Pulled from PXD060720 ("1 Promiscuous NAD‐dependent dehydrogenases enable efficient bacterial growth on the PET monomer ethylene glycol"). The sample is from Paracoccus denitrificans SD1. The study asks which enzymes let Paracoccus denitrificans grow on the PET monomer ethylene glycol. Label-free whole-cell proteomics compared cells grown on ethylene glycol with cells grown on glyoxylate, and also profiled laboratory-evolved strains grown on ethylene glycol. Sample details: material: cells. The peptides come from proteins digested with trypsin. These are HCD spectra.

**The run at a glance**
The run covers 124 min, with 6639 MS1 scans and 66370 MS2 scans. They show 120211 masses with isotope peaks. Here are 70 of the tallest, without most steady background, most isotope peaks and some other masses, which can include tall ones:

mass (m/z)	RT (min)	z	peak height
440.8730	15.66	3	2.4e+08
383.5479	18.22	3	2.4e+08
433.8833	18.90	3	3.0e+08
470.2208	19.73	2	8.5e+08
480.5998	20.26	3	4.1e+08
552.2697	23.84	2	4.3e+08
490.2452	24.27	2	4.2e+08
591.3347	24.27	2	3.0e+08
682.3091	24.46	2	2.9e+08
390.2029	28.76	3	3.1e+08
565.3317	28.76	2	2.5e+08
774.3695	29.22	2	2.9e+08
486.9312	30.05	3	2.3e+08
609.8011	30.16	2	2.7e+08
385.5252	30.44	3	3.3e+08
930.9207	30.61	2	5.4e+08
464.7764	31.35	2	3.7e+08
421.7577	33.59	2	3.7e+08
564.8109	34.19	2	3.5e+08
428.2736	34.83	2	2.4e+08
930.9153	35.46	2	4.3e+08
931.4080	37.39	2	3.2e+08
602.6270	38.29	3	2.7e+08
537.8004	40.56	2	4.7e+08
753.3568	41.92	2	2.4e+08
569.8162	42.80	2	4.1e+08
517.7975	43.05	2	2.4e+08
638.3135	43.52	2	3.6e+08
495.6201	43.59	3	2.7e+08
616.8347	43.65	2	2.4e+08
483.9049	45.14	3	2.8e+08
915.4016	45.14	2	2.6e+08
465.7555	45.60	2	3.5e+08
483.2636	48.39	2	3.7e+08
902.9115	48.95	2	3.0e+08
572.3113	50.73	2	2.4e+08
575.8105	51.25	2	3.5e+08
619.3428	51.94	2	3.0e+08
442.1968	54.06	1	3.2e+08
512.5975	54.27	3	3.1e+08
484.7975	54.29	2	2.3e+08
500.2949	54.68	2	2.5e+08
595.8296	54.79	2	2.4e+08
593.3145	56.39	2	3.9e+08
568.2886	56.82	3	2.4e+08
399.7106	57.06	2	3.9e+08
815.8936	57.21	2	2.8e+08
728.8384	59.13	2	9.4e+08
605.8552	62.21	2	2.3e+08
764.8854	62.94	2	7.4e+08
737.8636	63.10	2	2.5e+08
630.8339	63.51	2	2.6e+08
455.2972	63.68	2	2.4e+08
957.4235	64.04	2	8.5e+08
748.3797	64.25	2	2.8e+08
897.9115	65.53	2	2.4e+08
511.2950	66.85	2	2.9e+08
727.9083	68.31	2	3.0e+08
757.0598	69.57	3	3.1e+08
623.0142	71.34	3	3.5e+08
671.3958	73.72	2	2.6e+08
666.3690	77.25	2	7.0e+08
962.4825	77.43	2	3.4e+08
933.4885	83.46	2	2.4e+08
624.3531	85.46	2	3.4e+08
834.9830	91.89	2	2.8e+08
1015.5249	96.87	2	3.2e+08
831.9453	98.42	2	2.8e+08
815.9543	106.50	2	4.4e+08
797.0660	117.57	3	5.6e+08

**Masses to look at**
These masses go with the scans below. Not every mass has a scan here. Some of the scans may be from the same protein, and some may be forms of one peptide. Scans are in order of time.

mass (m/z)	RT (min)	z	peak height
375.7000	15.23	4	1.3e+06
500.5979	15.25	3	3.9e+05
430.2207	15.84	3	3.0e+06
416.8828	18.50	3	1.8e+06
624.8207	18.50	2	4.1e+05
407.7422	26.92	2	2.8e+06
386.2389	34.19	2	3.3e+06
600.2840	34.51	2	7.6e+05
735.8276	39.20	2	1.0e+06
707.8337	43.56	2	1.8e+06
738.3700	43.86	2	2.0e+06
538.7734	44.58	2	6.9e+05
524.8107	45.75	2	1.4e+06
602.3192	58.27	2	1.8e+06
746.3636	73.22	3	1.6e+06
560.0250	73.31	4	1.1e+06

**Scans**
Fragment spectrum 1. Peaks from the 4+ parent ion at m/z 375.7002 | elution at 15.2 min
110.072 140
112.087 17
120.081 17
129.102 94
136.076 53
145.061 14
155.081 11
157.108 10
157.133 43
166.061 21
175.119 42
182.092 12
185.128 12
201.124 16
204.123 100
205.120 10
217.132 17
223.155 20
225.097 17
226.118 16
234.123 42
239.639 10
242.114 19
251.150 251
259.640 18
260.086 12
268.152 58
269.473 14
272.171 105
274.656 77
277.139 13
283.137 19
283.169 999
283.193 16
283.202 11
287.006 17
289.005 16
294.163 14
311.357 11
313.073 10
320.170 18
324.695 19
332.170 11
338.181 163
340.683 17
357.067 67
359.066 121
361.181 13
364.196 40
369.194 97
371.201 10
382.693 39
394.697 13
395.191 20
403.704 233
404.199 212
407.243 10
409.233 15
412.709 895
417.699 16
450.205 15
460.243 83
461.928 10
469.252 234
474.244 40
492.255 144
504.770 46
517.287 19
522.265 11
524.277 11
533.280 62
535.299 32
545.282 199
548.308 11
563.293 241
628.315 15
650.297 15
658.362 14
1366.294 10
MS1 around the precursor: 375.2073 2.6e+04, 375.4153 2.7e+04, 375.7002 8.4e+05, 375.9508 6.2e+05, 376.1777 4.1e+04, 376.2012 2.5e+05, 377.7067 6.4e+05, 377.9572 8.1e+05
Rank 1: LHSPGALSGDHRPR (prob. 99%)
From: 5-oxoprolinase (ATP-hydrolyzing) (Pden_0472, A1AZ90)
What each peak is:
175.119,y1 +R
272.171,y2 +P
283.169,y4^2 +HR
340.683,y5^2 +D
369.194,y6^2 +G
412.709,y7^2 +S
469.252,y8^2 +L
504.770,y9^2 +A
533.280,y10^2 +G
251.150,b2 +LH
338.181,b3 +S
492.255,b5 +PG
563.293,b6 +A
157.108,y1-18
548.308,y4-17
274.656,y4-17^2
332.170,y5-17^2
403.704,y7-18^2
404.199,y7-17^2
460.243,y8-18^2
524.277,y10-18^2
320.170,b3-18
474.244,b5-18
545.282,b6-18
658.362,b7-18
223.155,a2
535.299,a6
371.201,parent-18^4
145.061,internal SG
155.081,internal PG
157.133,internal AL-28
185.128,internal AL
201.124,internal LS
225.097,internal HS
226.118,internal PGA
242.114,internal SPG
260.086,internal SGD
110.072,Imm-H
112.087,Imm-R-17

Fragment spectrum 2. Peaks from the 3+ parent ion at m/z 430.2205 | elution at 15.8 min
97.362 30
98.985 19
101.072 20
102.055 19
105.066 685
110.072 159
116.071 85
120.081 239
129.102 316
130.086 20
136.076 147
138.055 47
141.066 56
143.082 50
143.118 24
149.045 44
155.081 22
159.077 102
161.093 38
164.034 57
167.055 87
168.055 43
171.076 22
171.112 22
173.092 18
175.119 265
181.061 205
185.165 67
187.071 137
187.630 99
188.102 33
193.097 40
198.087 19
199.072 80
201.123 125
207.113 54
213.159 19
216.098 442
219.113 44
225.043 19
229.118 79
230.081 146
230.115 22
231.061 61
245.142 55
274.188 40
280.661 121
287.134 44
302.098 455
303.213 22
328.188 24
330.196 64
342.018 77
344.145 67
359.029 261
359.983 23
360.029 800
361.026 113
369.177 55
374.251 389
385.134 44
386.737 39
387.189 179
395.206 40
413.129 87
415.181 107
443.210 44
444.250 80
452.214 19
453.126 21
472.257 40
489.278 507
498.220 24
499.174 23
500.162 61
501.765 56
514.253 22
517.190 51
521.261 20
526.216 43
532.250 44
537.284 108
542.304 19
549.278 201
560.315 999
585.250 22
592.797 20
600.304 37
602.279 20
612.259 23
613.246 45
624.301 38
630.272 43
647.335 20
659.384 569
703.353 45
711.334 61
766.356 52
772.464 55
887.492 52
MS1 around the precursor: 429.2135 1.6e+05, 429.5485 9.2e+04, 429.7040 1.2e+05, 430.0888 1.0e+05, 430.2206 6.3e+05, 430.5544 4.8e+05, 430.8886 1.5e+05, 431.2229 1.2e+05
Rank 1: unknown

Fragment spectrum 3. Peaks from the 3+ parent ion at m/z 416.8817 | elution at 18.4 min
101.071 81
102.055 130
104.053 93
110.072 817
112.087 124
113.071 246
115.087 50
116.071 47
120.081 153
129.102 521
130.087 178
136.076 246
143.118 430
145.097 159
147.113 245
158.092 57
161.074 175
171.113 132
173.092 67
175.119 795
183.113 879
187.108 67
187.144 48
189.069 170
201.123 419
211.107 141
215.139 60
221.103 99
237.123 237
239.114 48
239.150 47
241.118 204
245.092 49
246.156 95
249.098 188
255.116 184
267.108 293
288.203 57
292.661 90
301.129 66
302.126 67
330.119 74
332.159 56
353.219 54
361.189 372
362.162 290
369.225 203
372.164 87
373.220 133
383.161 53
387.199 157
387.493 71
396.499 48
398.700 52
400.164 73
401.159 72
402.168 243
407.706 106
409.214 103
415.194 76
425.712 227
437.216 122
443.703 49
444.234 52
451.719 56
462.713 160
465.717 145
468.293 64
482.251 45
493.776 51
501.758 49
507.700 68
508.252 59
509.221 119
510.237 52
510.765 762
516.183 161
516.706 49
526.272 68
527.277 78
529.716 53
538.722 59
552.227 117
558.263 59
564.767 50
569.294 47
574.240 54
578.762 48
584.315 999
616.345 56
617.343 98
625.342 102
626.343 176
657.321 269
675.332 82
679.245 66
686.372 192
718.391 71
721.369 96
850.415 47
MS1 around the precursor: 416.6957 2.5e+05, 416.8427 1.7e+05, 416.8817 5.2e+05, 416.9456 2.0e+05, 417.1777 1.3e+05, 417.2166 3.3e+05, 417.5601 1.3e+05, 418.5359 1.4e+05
Rank 1: EVGIEHPNPTR (prob. 99%)
From: Transcriptional regulator, LysR family (Pden_1035, A1B0V2)
What each peak is:
175.119,y1 +R
373.220,y3 +PT
584.315,y5 +PN
292.661,y5^2
721.369,y6 +H
361.189,y6^2
850.415,y7 +E
425.712,y7^2
482.251,y8^2 +I
510.765,y9^2 +G
158.092,y1-17
501.758,y9-18^2
211.107,b2-18
102.055,a1
201.123,a2
437.216,internal GIEH
110.072,Imm-H
112.087,Imm-R-17

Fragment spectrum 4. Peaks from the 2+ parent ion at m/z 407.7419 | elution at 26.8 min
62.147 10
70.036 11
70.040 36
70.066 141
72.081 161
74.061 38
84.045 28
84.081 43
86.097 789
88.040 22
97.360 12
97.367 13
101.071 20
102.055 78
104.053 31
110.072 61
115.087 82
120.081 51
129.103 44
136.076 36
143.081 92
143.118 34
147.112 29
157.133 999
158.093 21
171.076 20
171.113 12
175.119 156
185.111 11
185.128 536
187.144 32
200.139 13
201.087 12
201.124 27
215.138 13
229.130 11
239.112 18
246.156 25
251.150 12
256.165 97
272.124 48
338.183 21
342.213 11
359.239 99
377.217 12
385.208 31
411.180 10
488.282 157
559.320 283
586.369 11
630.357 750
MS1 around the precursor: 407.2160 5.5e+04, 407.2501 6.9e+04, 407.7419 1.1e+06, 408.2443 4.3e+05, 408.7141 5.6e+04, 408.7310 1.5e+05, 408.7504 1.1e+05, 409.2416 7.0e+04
Rank 1: ALAAEIAR (prob. 99%)
From: Gluconokinase (Pden_2932, A1B672)
What each peak is:
175.119,y1 +R
246.156,y2 +A
359.239,y3 +I
488.282,y4 +E
559.320,y5 +A
630.357,y6 +A
185.128,b2 +AL
256.165,b3 +A
158.093,y1-17
229.130,y2-17
342.213,y3-17
157.133,a2
115.087,internal AA-28
143.081,internal AA
201.087,internal AE
272.124,internal AAE
385.208,internal LAAE
84.045,Imm-E-18
86.097,Imm-L/I
102.055,Imm-E

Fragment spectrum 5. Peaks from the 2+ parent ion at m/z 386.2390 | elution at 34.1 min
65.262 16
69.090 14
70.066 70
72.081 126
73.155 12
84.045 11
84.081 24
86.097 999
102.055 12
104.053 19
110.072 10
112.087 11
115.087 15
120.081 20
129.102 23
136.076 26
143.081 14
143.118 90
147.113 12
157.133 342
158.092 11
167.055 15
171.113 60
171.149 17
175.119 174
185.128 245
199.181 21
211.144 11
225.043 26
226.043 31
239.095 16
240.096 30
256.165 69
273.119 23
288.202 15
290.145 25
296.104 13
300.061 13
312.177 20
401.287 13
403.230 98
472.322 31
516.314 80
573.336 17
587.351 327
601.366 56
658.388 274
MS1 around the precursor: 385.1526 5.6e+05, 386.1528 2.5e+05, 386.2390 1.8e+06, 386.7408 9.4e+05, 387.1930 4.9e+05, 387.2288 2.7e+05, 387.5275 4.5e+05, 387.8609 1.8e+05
Rank 1: LAALIDR (prob. 90%)
What each peak is:
175.119,y1 +R
290.145,y2 +D
403.230,y3 +I
516.314,y4 +L
587.351,y5 +A
658.388,y6 +A
185.128,b2 +LA
256.165,b3 +A
158.092,y1-17
273.119,y2-17
157.133,a2
115.087,internal AA-28
143.081,internal AA
86.097,Imm-L/I
112.087,Imm-R-17

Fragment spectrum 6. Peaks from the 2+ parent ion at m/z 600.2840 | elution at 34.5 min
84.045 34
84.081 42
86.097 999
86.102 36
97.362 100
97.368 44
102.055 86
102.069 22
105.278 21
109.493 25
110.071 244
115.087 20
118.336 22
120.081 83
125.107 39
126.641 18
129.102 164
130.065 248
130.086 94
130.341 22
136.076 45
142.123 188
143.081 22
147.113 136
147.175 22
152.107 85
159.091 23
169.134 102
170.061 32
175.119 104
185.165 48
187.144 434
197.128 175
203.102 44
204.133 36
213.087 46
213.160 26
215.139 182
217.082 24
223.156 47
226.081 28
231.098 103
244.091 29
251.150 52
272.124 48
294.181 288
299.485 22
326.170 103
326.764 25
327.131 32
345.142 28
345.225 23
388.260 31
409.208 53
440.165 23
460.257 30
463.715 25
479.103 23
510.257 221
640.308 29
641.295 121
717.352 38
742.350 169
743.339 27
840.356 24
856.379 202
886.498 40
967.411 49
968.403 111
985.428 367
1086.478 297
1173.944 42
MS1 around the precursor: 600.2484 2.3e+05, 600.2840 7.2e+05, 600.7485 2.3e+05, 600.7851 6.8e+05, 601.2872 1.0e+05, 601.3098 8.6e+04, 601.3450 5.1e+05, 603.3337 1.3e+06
Rank 1: LTENTMTDFK (prob. 99%)
From: Regulatory protein, IclR (Pden_3050, A1B6I7)
What each peak is:
147.113,y1 +K
294.181,y2 +F
409.208,y3 +D
510.257,y4 +T
641.295,y5 +M
742.350,y6 +T
856.379,y7 +N
985.428,y8 +E
1086.478,y9 +T
215.139,b2 +LT
129.102,y1-18
130.086,y1-17
967.411,y8-18
968.403,y8-17
197.128,b2-18
326.170,b3-18
187.144,a2
203.102,internal TE-28
213.087,internal TE-18
217.082,internal TD
226.081,internal EN-18
231.098,internal TE
244.091,internal EN
327.131,internal TEN-18
345.142,internal TEN
84.045,Imm-E-18
84.081,Imm-K-17
86.097,Imm-L/I
102.055,Imm-E
120.081,Imm-F

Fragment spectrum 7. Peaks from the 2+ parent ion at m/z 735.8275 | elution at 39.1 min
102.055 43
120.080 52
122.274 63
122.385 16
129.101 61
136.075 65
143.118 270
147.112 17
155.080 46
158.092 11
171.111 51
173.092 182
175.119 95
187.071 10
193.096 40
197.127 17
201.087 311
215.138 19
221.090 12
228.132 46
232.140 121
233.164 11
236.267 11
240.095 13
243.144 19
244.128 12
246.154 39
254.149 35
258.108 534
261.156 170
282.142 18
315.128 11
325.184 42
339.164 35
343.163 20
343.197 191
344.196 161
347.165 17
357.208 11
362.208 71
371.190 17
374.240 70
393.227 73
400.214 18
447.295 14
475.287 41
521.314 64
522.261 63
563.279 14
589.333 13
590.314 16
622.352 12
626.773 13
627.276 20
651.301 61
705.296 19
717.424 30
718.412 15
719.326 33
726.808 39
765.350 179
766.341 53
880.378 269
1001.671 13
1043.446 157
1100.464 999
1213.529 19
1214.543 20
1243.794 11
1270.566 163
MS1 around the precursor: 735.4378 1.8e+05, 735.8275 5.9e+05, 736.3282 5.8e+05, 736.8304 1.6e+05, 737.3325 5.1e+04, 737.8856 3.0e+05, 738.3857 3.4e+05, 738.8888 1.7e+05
Rank 1: AEGIGYDNEEFAR (prob. 99%)
From: Regulatory protein, IclR (Pden_3050, A1B6I7)
What each peak is:
175.119,y1 +R
246.154,y2 +A
393.227,y3 +F
522.261,y4 +E
651.301,y5 +E
765.350,y6 +N
880.378,y7 +D
1043.446,y8 +Y
1100.464,y9 +G
1213.529,y10 +I
1270.566,y11 +G
201.087,b2 +AE
258.108,b3 +G
371.190,b4 +I
158.092,y1-17
626.773,y11-18^2
627.276,y11-17^2
240.095,b3-18
173.092,a2
343.197,a4
143.118,internal GI-28
171.111,internal GI
187.071,internal EG
193.096,internal GY-28
221.090,internal GY
228.132,internal GIG
102.055,Imm-E
120.080,Imm-F
136.075,Imm-Y
1214.543,y10 M+1

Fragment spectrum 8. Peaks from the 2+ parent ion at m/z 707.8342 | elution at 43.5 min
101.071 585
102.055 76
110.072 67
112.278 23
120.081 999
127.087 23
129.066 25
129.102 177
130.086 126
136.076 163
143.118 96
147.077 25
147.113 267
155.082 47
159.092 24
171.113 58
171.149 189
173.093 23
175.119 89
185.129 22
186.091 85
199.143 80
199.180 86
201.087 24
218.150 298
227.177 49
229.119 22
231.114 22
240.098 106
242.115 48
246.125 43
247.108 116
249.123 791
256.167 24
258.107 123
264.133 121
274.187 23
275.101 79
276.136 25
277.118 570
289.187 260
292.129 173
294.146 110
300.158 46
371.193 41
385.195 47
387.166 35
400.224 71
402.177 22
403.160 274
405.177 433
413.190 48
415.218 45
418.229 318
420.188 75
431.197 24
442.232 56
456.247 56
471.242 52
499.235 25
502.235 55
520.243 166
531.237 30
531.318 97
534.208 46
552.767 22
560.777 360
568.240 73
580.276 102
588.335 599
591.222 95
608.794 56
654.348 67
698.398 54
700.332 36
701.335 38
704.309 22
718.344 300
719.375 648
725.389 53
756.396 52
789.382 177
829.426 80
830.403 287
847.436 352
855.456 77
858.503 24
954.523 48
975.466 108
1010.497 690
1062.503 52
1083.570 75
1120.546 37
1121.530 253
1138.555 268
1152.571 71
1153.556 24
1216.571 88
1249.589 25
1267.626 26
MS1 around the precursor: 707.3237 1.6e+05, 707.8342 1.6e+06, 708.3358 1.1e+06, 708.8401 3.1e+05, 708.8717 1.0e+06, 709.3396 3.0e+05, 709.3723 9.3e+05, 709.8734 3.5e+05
Rank 1: FEQYQMGIEAAK (prob. 99%)
From: Transcriptional regulator, LysR family (Pden_1035, A1B0V2)
What each peak is:
147.113,y1 +K
218.150,y2 +A
289.187,y3 +A
418.229,y4 +E
531.318,y5 +I
588.335,y6 +G
719.375,y7 +M
847.436,y8 +Q
1010.497,y9 +Y
1138.555,y10 +Q
277.118,b2 +FE
405.177,b3 +Q
568.240,b4 +Y
129.102,y1-18
130.086,y1-17
829.426,y8-18
830.403,y8-17
415.218,y8-18^2
1120.546,y10-18
1121.530,y10-17
560.777,y10-18^2
1249.589,y11-18
387.166,b3-18
249.123,a2
143.118,internal GI-28
171.113,internal GI
173.093,internal EA-28
201.087,internal EA
240.098,internal EQ-18
258.107,internal EQ
264.133,internal QY-28
292.129,internal QY
300.158,internal GIE
371.193,internal GIEA
420.188,internal QYQ
431.197,internal MGIE
101.071,Imm-Q
102.055,Imm-E
120.081,Imm-F
136.076,Imm-Y

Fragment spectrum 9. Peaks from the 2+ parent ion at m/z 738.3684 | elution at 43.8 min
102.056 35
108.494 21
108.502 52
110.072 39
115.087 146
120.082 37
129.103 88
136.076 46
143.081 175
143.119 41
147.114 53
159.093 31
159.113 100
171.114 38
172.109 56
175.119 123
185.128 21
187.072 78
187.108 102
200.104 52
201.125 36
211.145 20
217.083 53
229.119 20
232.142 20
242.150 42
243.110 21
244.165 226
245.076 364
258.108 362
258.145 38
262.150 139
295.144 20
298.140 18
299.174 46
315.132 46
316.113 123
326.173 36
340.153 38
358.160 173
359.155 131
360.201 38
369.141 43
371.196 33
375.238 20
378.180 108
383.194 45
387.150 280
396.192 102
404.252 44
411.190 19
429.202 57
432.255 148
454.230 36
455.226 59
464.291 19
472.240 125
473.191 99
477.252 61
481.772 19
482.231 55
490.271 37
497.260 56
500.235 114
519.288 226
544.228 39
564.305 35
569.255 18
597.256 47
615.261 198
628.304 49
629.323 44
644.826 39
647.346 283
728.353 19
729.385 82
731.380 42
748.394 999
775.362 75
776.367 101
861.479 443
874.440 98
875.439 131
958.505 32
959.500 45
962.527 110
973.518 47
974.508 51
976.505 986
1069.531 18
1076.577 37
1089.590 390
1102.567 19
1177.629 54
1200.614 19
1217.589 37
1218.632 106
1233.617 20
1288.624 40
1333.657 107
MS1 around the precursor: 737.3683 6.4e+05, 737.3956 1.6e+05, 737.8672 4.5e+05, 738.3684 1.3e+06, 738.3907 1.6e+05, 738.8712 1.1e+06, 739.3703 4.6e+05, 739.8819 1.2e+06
Rank 1: AADELDITQSGISR (prob. 99%)
From: Transcriptional regulator, LysR family (Pden_1035, A1B0V2)
What each peak is:
175.119,y1 +R
262.150,y2 +S
375.238,y3 +I
432.255,y4 +G
519.288,y5 +S
647.346,y6 +Q
748.394,y7 +T
861.479,y8 +I
976.505,y9 +D
1089.590,y10 +L
1218.632,y11 +E
1333.657,y12 +D
143.081,b2 +AA
258.108,b3 +D
387.150,b4 +E
500.235,b5 +L
615.261,b6 +D
1200.614,y11-18
369.141,b4-18
597.256,b6-18
115.087,a2
359.155,a4
472.240,a5
143.119,internal GI-28
171.114,internal GI
187.072,internal AD
201.125,internal IS
217.083,internal DE-28
229.119,internal LD
245.076,internal DE
258.145,internal SGI
316.113,internal ADE
340.153,internal DEL-18
358.160,internal DEL
473.191,internal DELD
102.056,Imm-E

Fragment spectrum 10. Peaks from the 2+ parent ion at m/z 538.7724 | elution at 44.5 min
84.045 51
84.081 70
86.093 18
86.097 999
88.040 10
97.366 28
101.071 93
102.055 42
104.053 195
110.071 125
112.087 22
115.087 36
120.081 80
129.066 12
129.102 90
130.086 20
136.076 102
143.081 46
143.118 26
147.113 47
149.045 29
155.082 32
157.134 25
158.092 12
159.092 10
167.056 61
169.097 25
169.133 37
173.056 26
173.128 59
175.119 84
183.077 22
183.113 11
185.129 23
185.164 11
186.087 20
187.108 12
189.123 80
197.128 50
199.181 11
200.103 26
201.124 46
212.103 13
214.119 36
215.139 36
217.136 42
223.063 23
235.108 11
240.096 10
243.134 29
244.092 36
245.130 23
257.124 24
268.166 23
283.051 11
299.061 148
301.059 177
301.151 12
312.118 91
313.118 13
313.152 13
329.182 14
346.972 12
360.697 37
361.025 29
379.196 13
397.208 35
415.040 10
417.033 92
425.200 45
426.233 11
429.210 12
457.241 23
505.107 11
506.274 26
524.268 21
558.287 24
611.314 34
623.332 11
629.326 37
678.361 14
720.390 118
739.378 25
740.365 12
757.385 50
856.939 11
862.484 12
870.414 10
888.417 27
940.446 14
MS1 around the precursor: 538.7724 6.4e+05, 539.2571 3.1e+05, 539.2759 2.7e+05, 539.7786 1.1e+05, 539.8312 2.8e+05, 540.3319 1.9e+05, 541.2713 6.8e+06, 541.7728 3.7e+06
Rank 1: SLQQTAQMIG (prob. 99%)
From: Transcriptional regulator, LysR family (Pden_1035, A1B0V2)
What each peak is:
189.123,y2 +IG
201.124,b2 +SL
329.182,b3 +Q
457.241,b4 +Q
558.287,b5 +T
629.326,b6 +A
757.385,b7 +Q
888.417,b8 +M
183.113,b2-18
611.314,b6-18
739.378,b7-18
740.365,b7-17
870.414,b8-18
173.128,a2
301.151,internal QTA
429.210,internal QQTA
84.045,Imm-Q-17
86.097,Imm-L/I
101.071,Imm-Q
104.053,Imm-M

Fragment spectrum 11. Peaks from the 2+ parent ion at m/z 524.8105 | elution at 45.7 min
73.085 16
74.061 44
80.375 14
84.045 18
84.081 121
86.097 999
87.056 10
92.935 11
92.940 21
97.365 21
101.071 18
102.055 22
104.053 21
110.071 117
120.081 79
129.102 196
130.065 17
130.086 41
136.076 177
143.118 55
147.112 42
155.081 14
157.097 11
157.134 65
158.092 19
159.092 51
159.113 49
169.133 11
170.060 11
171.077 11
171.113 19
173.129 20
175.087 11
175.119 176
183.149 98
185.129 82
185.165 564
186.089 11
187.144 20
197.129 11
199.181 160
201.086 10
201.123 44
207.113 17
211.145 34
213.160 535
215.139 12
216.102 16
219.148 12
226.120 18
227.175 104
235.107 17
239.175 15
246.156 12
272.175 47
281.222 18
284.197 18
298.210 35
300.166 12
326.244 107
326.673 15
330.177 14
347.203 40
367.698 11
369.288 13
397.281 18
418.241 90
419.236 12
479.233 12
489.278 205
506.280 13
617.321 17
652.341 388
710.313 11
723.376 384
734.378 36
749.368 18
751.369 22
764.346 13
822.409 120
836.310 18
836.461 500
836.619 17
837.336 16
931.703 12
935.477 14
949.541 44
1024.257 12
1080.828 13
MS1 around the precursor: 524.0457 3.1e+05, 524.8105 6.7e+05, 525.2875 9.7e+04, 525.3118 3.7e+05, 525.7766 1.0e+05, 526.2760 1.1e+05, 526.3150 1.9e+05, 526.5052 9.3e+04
Rank 1: VLLAYAATAR (prob. 99%)
From: Regulatory protein, IclR (Pden_3050, A1B6I7)
What each peak is:
175.119,y1 +R
246.156,y2 +A
347.203,y3 +T
418.241,y4 +A
489.278,y5 +A
652.341,y6 +Y
326.673,y6^2
723.376,y7 +A
836.461,y8 +L
949.541,y9 +L
213.160,b2 +VL
326.244,b3 +L
397.281,b4 +A
158.092,y1-17
330.177,y3-17
185.165,a2
369.288,a4
157.134,internal LA-28
185.129,internal LA
199.181,internal LL-28
207.113,internal AY-28
227.175,internal LL
235.107,internal AY
298.210,internal LLA
74.061,Imm-T
86.097,Imm-L/I
136.076,Imm-Y

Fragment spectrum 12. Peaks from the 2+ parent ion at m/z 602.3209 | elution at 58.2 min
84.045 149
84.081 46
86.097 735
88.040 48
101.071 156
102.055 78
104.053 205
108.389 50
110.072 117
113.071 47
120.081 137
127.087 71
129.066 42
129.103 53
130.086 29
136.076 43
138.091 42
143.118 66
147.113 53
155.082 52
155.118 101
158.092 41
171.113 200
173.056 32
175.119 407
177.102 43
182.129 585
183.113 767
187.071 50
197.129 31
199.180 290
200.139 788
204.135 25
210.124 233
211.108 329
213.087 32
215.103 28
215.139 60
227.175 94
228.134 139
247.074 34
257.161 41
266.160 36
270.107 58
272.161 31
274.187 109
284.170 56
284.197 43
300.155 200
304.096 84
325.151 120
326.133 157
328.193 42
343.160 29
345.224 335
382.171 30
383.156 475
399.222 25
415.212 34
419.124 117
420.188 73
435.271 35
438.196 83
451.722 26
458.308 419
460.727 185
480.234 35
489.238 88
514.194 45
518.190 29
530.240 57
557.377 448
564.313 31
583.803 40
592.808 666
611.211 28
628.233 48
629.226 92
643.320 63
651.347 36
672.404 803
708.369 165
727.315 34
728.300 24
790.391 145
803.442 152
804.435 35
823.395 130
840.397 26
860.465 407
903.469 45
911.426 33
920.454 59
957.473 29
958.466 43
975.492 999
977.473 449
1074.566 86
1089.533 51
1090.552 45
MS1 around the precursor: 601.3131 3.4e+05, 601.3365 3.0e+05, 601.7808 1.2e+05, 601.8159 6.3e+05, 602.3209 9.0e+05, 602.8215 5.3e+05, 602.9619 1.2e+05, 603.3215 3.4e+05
Rank 1: ILGPDGSEIFR (prob. 99%)
From: 5-oxoprolinase (ATP-hydrolyzing) (Pden_0472, A1AZ90)
What each peak is:
175.119,y1 +R
435.271,y3 +IF
564.313,y4 +E
651.347,y5 +S
708.369,y6 +G
823.395,y7 +D
920.454,y8 +P
460.727,y8^2
977.473,y9 +G
489.238,y9^2
1090.552,y10 +L
227.175,b2 +IL
284.197,b3 +G
158.092,y1-17
451.722,y8-18^2
480.234,y9-18^2
199.180,a2
270.107,internal GPD
84.045,Imm-E-18
86.097,Imm-L/I
88.040,Imm-D
102.055,Imm-E
120.081,Imm-F

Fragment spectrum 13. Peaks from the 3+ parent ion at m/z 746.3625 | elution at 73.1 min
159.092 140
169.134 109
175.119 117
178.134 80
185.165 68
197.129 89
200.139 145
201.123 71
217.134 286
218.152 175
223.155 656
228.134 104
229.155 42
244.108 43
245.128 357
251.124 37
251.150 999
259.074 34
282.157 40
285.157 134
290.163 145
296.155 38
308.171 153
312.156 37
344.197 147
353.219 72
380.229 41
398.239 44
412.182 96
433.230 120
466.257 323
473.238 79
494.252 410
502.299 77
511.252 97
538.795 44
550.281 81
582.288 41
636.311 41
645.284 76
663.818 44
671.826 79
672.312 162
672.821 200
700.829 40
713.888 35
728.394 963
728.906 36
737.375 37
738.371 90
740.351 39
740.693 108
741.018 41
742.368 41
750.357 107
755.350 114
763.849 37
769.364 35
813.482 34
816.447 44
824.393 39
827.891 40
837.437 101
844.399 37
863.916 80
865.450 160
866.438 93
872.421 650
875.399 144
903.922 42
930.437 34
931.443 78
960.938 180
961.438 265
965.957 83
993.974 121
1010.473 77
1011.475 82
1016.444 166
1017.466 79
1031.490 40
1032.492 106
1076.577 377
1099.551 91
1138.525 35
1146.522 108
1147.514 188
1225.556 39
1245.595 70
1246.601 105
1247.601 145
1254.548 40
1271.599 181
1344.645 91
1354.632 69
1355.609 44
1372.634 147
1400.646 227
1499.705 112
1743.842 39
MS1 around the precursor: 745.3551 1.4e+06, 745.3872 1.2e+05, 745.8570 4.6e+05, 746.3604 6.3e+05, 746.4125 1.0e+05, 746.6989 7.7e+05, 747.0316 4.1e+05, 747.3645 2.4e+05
Rank 1: HLGWPFVEGDSFHPEANVAK (prob. 99%)
From: Gluconokinase (Pden_2932, A1B672)
What each peak is:
218.152,y2 +AK
502.299,y5 +ANV
728.394,y7 +PE
865.450,y8 +H
433.230,y8^2
1099.551,y10 +SF
550.281,y10^2
1271.599,y12 +GD
636.311,y12^2
1400.646,y13 +E
700.829,y13^2
1499.705,y14 +V
750.357,y14^2
1743.842,y16 +PF
872.421,y16^2
993.974,y18^2 +GW
251.150,b2 +HL
308.171,b3 +G
494.252,b4 +W
296.155,b5^2 +P
738.371,b6 +F
837.437,b7 +V
1138.525,b10 +EGD
1225.556,b11 +S
1372.634,b12 +F
755.350,b13^2 +H
903.922,b16^2 +PEA
960.938,b17^2 +N
1010.473,b18^2 +V
200.139,y2-18
201.123,y2-17
863.916,y16-17^2
290.163,b3-18
1354.632,b12-18
223.155,a2
466.257,a4
1344.645,a12
740.351,parent-18^3
740.693,parent-17^3
217.134,internal PF-28
244.108,internal GW
245.128,internal PF
285.157,internal ANV
344.197,internal PFV
412.182,internal PEAN
473.238,internal PFVE
511.252,internal PEANV
582.288,internal PEANVA
645.284,internal PFVEGD
159.092,Imm-W
961.438,b17^2 M+1

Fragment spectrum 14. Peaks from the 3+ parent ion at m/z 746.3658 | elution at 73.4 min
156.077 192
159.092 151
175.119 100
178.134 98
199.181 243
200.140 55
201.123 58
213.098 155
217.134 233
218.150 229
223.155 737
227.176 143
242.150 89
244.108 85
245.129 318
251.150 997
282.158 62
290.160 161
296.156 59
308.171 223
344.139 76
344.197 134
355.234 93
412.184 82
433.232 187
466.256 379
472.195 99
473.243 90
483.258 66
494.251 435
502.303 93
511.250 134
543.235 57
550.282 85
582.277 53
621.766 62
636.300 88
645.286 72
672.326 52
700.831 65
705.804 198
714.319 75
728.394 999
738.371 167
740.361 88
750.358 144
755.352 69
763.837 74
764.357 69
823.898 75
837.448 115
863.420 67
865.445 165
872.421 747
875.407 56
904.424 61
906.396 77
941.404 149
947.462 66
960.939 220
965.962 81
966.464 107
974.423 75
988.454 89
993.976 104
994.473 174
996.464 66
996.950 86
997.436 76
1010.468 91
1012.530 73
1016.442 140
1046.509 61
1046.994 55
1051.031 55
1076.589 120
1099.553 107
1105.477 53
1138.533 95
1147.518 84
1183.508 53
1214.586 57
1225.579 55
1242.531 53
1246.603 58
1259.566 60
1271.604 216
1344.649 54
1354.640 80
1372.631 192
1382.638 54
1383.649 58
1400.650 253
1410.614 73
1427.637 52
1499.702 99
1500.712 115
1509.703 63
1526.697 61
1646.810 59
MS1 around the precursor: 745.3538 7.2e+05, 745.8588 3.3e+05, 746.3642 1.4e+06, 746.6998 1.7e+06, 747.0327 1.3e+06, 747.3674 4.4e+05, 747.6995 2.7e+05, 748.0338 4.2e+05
The same precursor as scan 13 and at about the same time. Shared peaks include that scan's y12, y12^2, y13, y13^2, y14, y14^2, y16^2 and y18^2.
Rank 1: HLGWPFVEGDSFHPEANVAK (prob. 99%)
From: Gluconokinase (Pden_2932, A1B672)
What each peak is:
218.150,y2 +AK
502.303,y5 +ANV
728.394,y7 +PE
865.445,y8 +H
433.232,y8^2
1012.530,y9 +F
1099.553,y10 +S
550.282,y10^2
1214.586,y11 +D
1271.604,y12 +G
636.300,y12^2
1400.650,y13 +E
700.831,y13^2
1499.702,y14 +V
750.358,y14^2
1646.810,y15 +F
823.898,y15^2
872.421,y16^2 +P
993.976,y18^2 +GW
251.150,b2 +HL
308.171,b3 +G
494.251,b4 +W
296.156,b5^2 +P
738.371,b6 +F
837.448,b7 +V
1138.533,b10 +EGD
1225.579,b11 +S
1372.631,b12 +F
1509.703,b13 +H
755.352,b13^2
960.939,b17^2
1010.468,b18^2 +V
200.140,y2-18
201.123,y2-17
1382.638,y13-18
863.420,y16-18^2
290.160,b3-18
1354.640,b12-18
223.155,a2
466.256,a4
740.361,parent-18^3
217.134,internal PF-28
244.108,internal GW
245.129,internal PF
344.197,internal PFV
412.184,internal PEAN
473.243,internal PFVE
511.250,internal PEANV
645.286,internal PFVEGD
159.092,Imm-W
994.473,y18^2 M+1
1383.649,y13-18 M+1
1500.712,y14 M+1

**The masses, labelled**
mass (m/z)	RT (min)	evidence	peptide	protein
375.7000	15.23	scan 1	LHSPGALSGDHRPR	5-oxoprolinase (ATP-hydrolyzing) (A1AZ90)
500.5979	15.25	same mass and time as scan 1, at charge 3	LHSPGALSGDHRPR	5-oxoprolinase (ATP-hydrolyzing) (A1AZ90)
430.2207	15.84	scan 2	unknown	-
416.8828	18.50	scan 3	EVGIEHPNPTR	Transcriptional regulator, LysR family (A1B0V2)
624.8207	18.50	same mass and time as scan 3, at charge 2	EVGIEHPNPTR	Transcriptional regulator, LysR family (A1B0V2)
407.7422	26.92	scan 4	ALAAEIAR	Gluconokinase (A1B672)
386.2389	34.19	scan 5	LAALIDR	-
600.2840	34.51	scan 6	LTENTMTDFK	Regulatory protein, IclR (A1B6I7)
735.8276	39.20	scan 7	AEGIGYDNEEFAR	Regulatory protein, IclR (A1B6I7)
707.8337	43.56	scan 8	FEQYQMGIEAAK	Transcriptional regulator, LysR family (A1B0V2)
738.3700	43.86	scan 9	AADELDITQSGISR	Transcriptional regulator, LysR family (A1B0V2)
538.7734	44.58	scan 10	SLQQTAQMIG	Transcriptional regulator, LysR family (A1B0V2)
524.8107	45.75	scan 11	VLLAYAATAR	Regulatory protein, IclR (A1B6I7)
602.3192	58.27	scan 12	ILGPDGSEIFR	5-oxoprolinase (ATP-hydrolyzing) (A1AZ90)
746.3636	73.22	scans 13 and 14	HLGWPFVEGDSFHPEANVAK	Gluconokinase (A1B672)
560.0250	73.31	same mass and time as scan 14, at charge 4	HLGWPFVEGDSFHPEANVAK	Gluconokinase (A1B672)

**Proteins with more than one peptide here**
- Scans 1 and 12: 2 peptides of 5-oxoprolinase (ATP-hydrolyzing) (Pden_0472, A1AZ90). These scans cover residues 564-574 and 615-628 of its 687 residues.
- Scans 3, 8, 9 and 10: 4 peptides of Transcriptional regulator, LysR family (Pden_1035, A1B0V2). These scans cover residues 39-52, 219-229, 233-244 and 308-317 of its 317 residues.
- Scans 4, 13 and 14: 2 peptides of Gluconokinase (Pden_2932, A1B672). These scans cover residues 24-43 and 61-68 of its 167 residues.
- Scans 6, 7 and 11: 3 peptides of Regulatory protein, IclR (Pden_3050, A1B6I7). These scans cover residues 151-160, 174-183 and 194-206 of its 251 residues.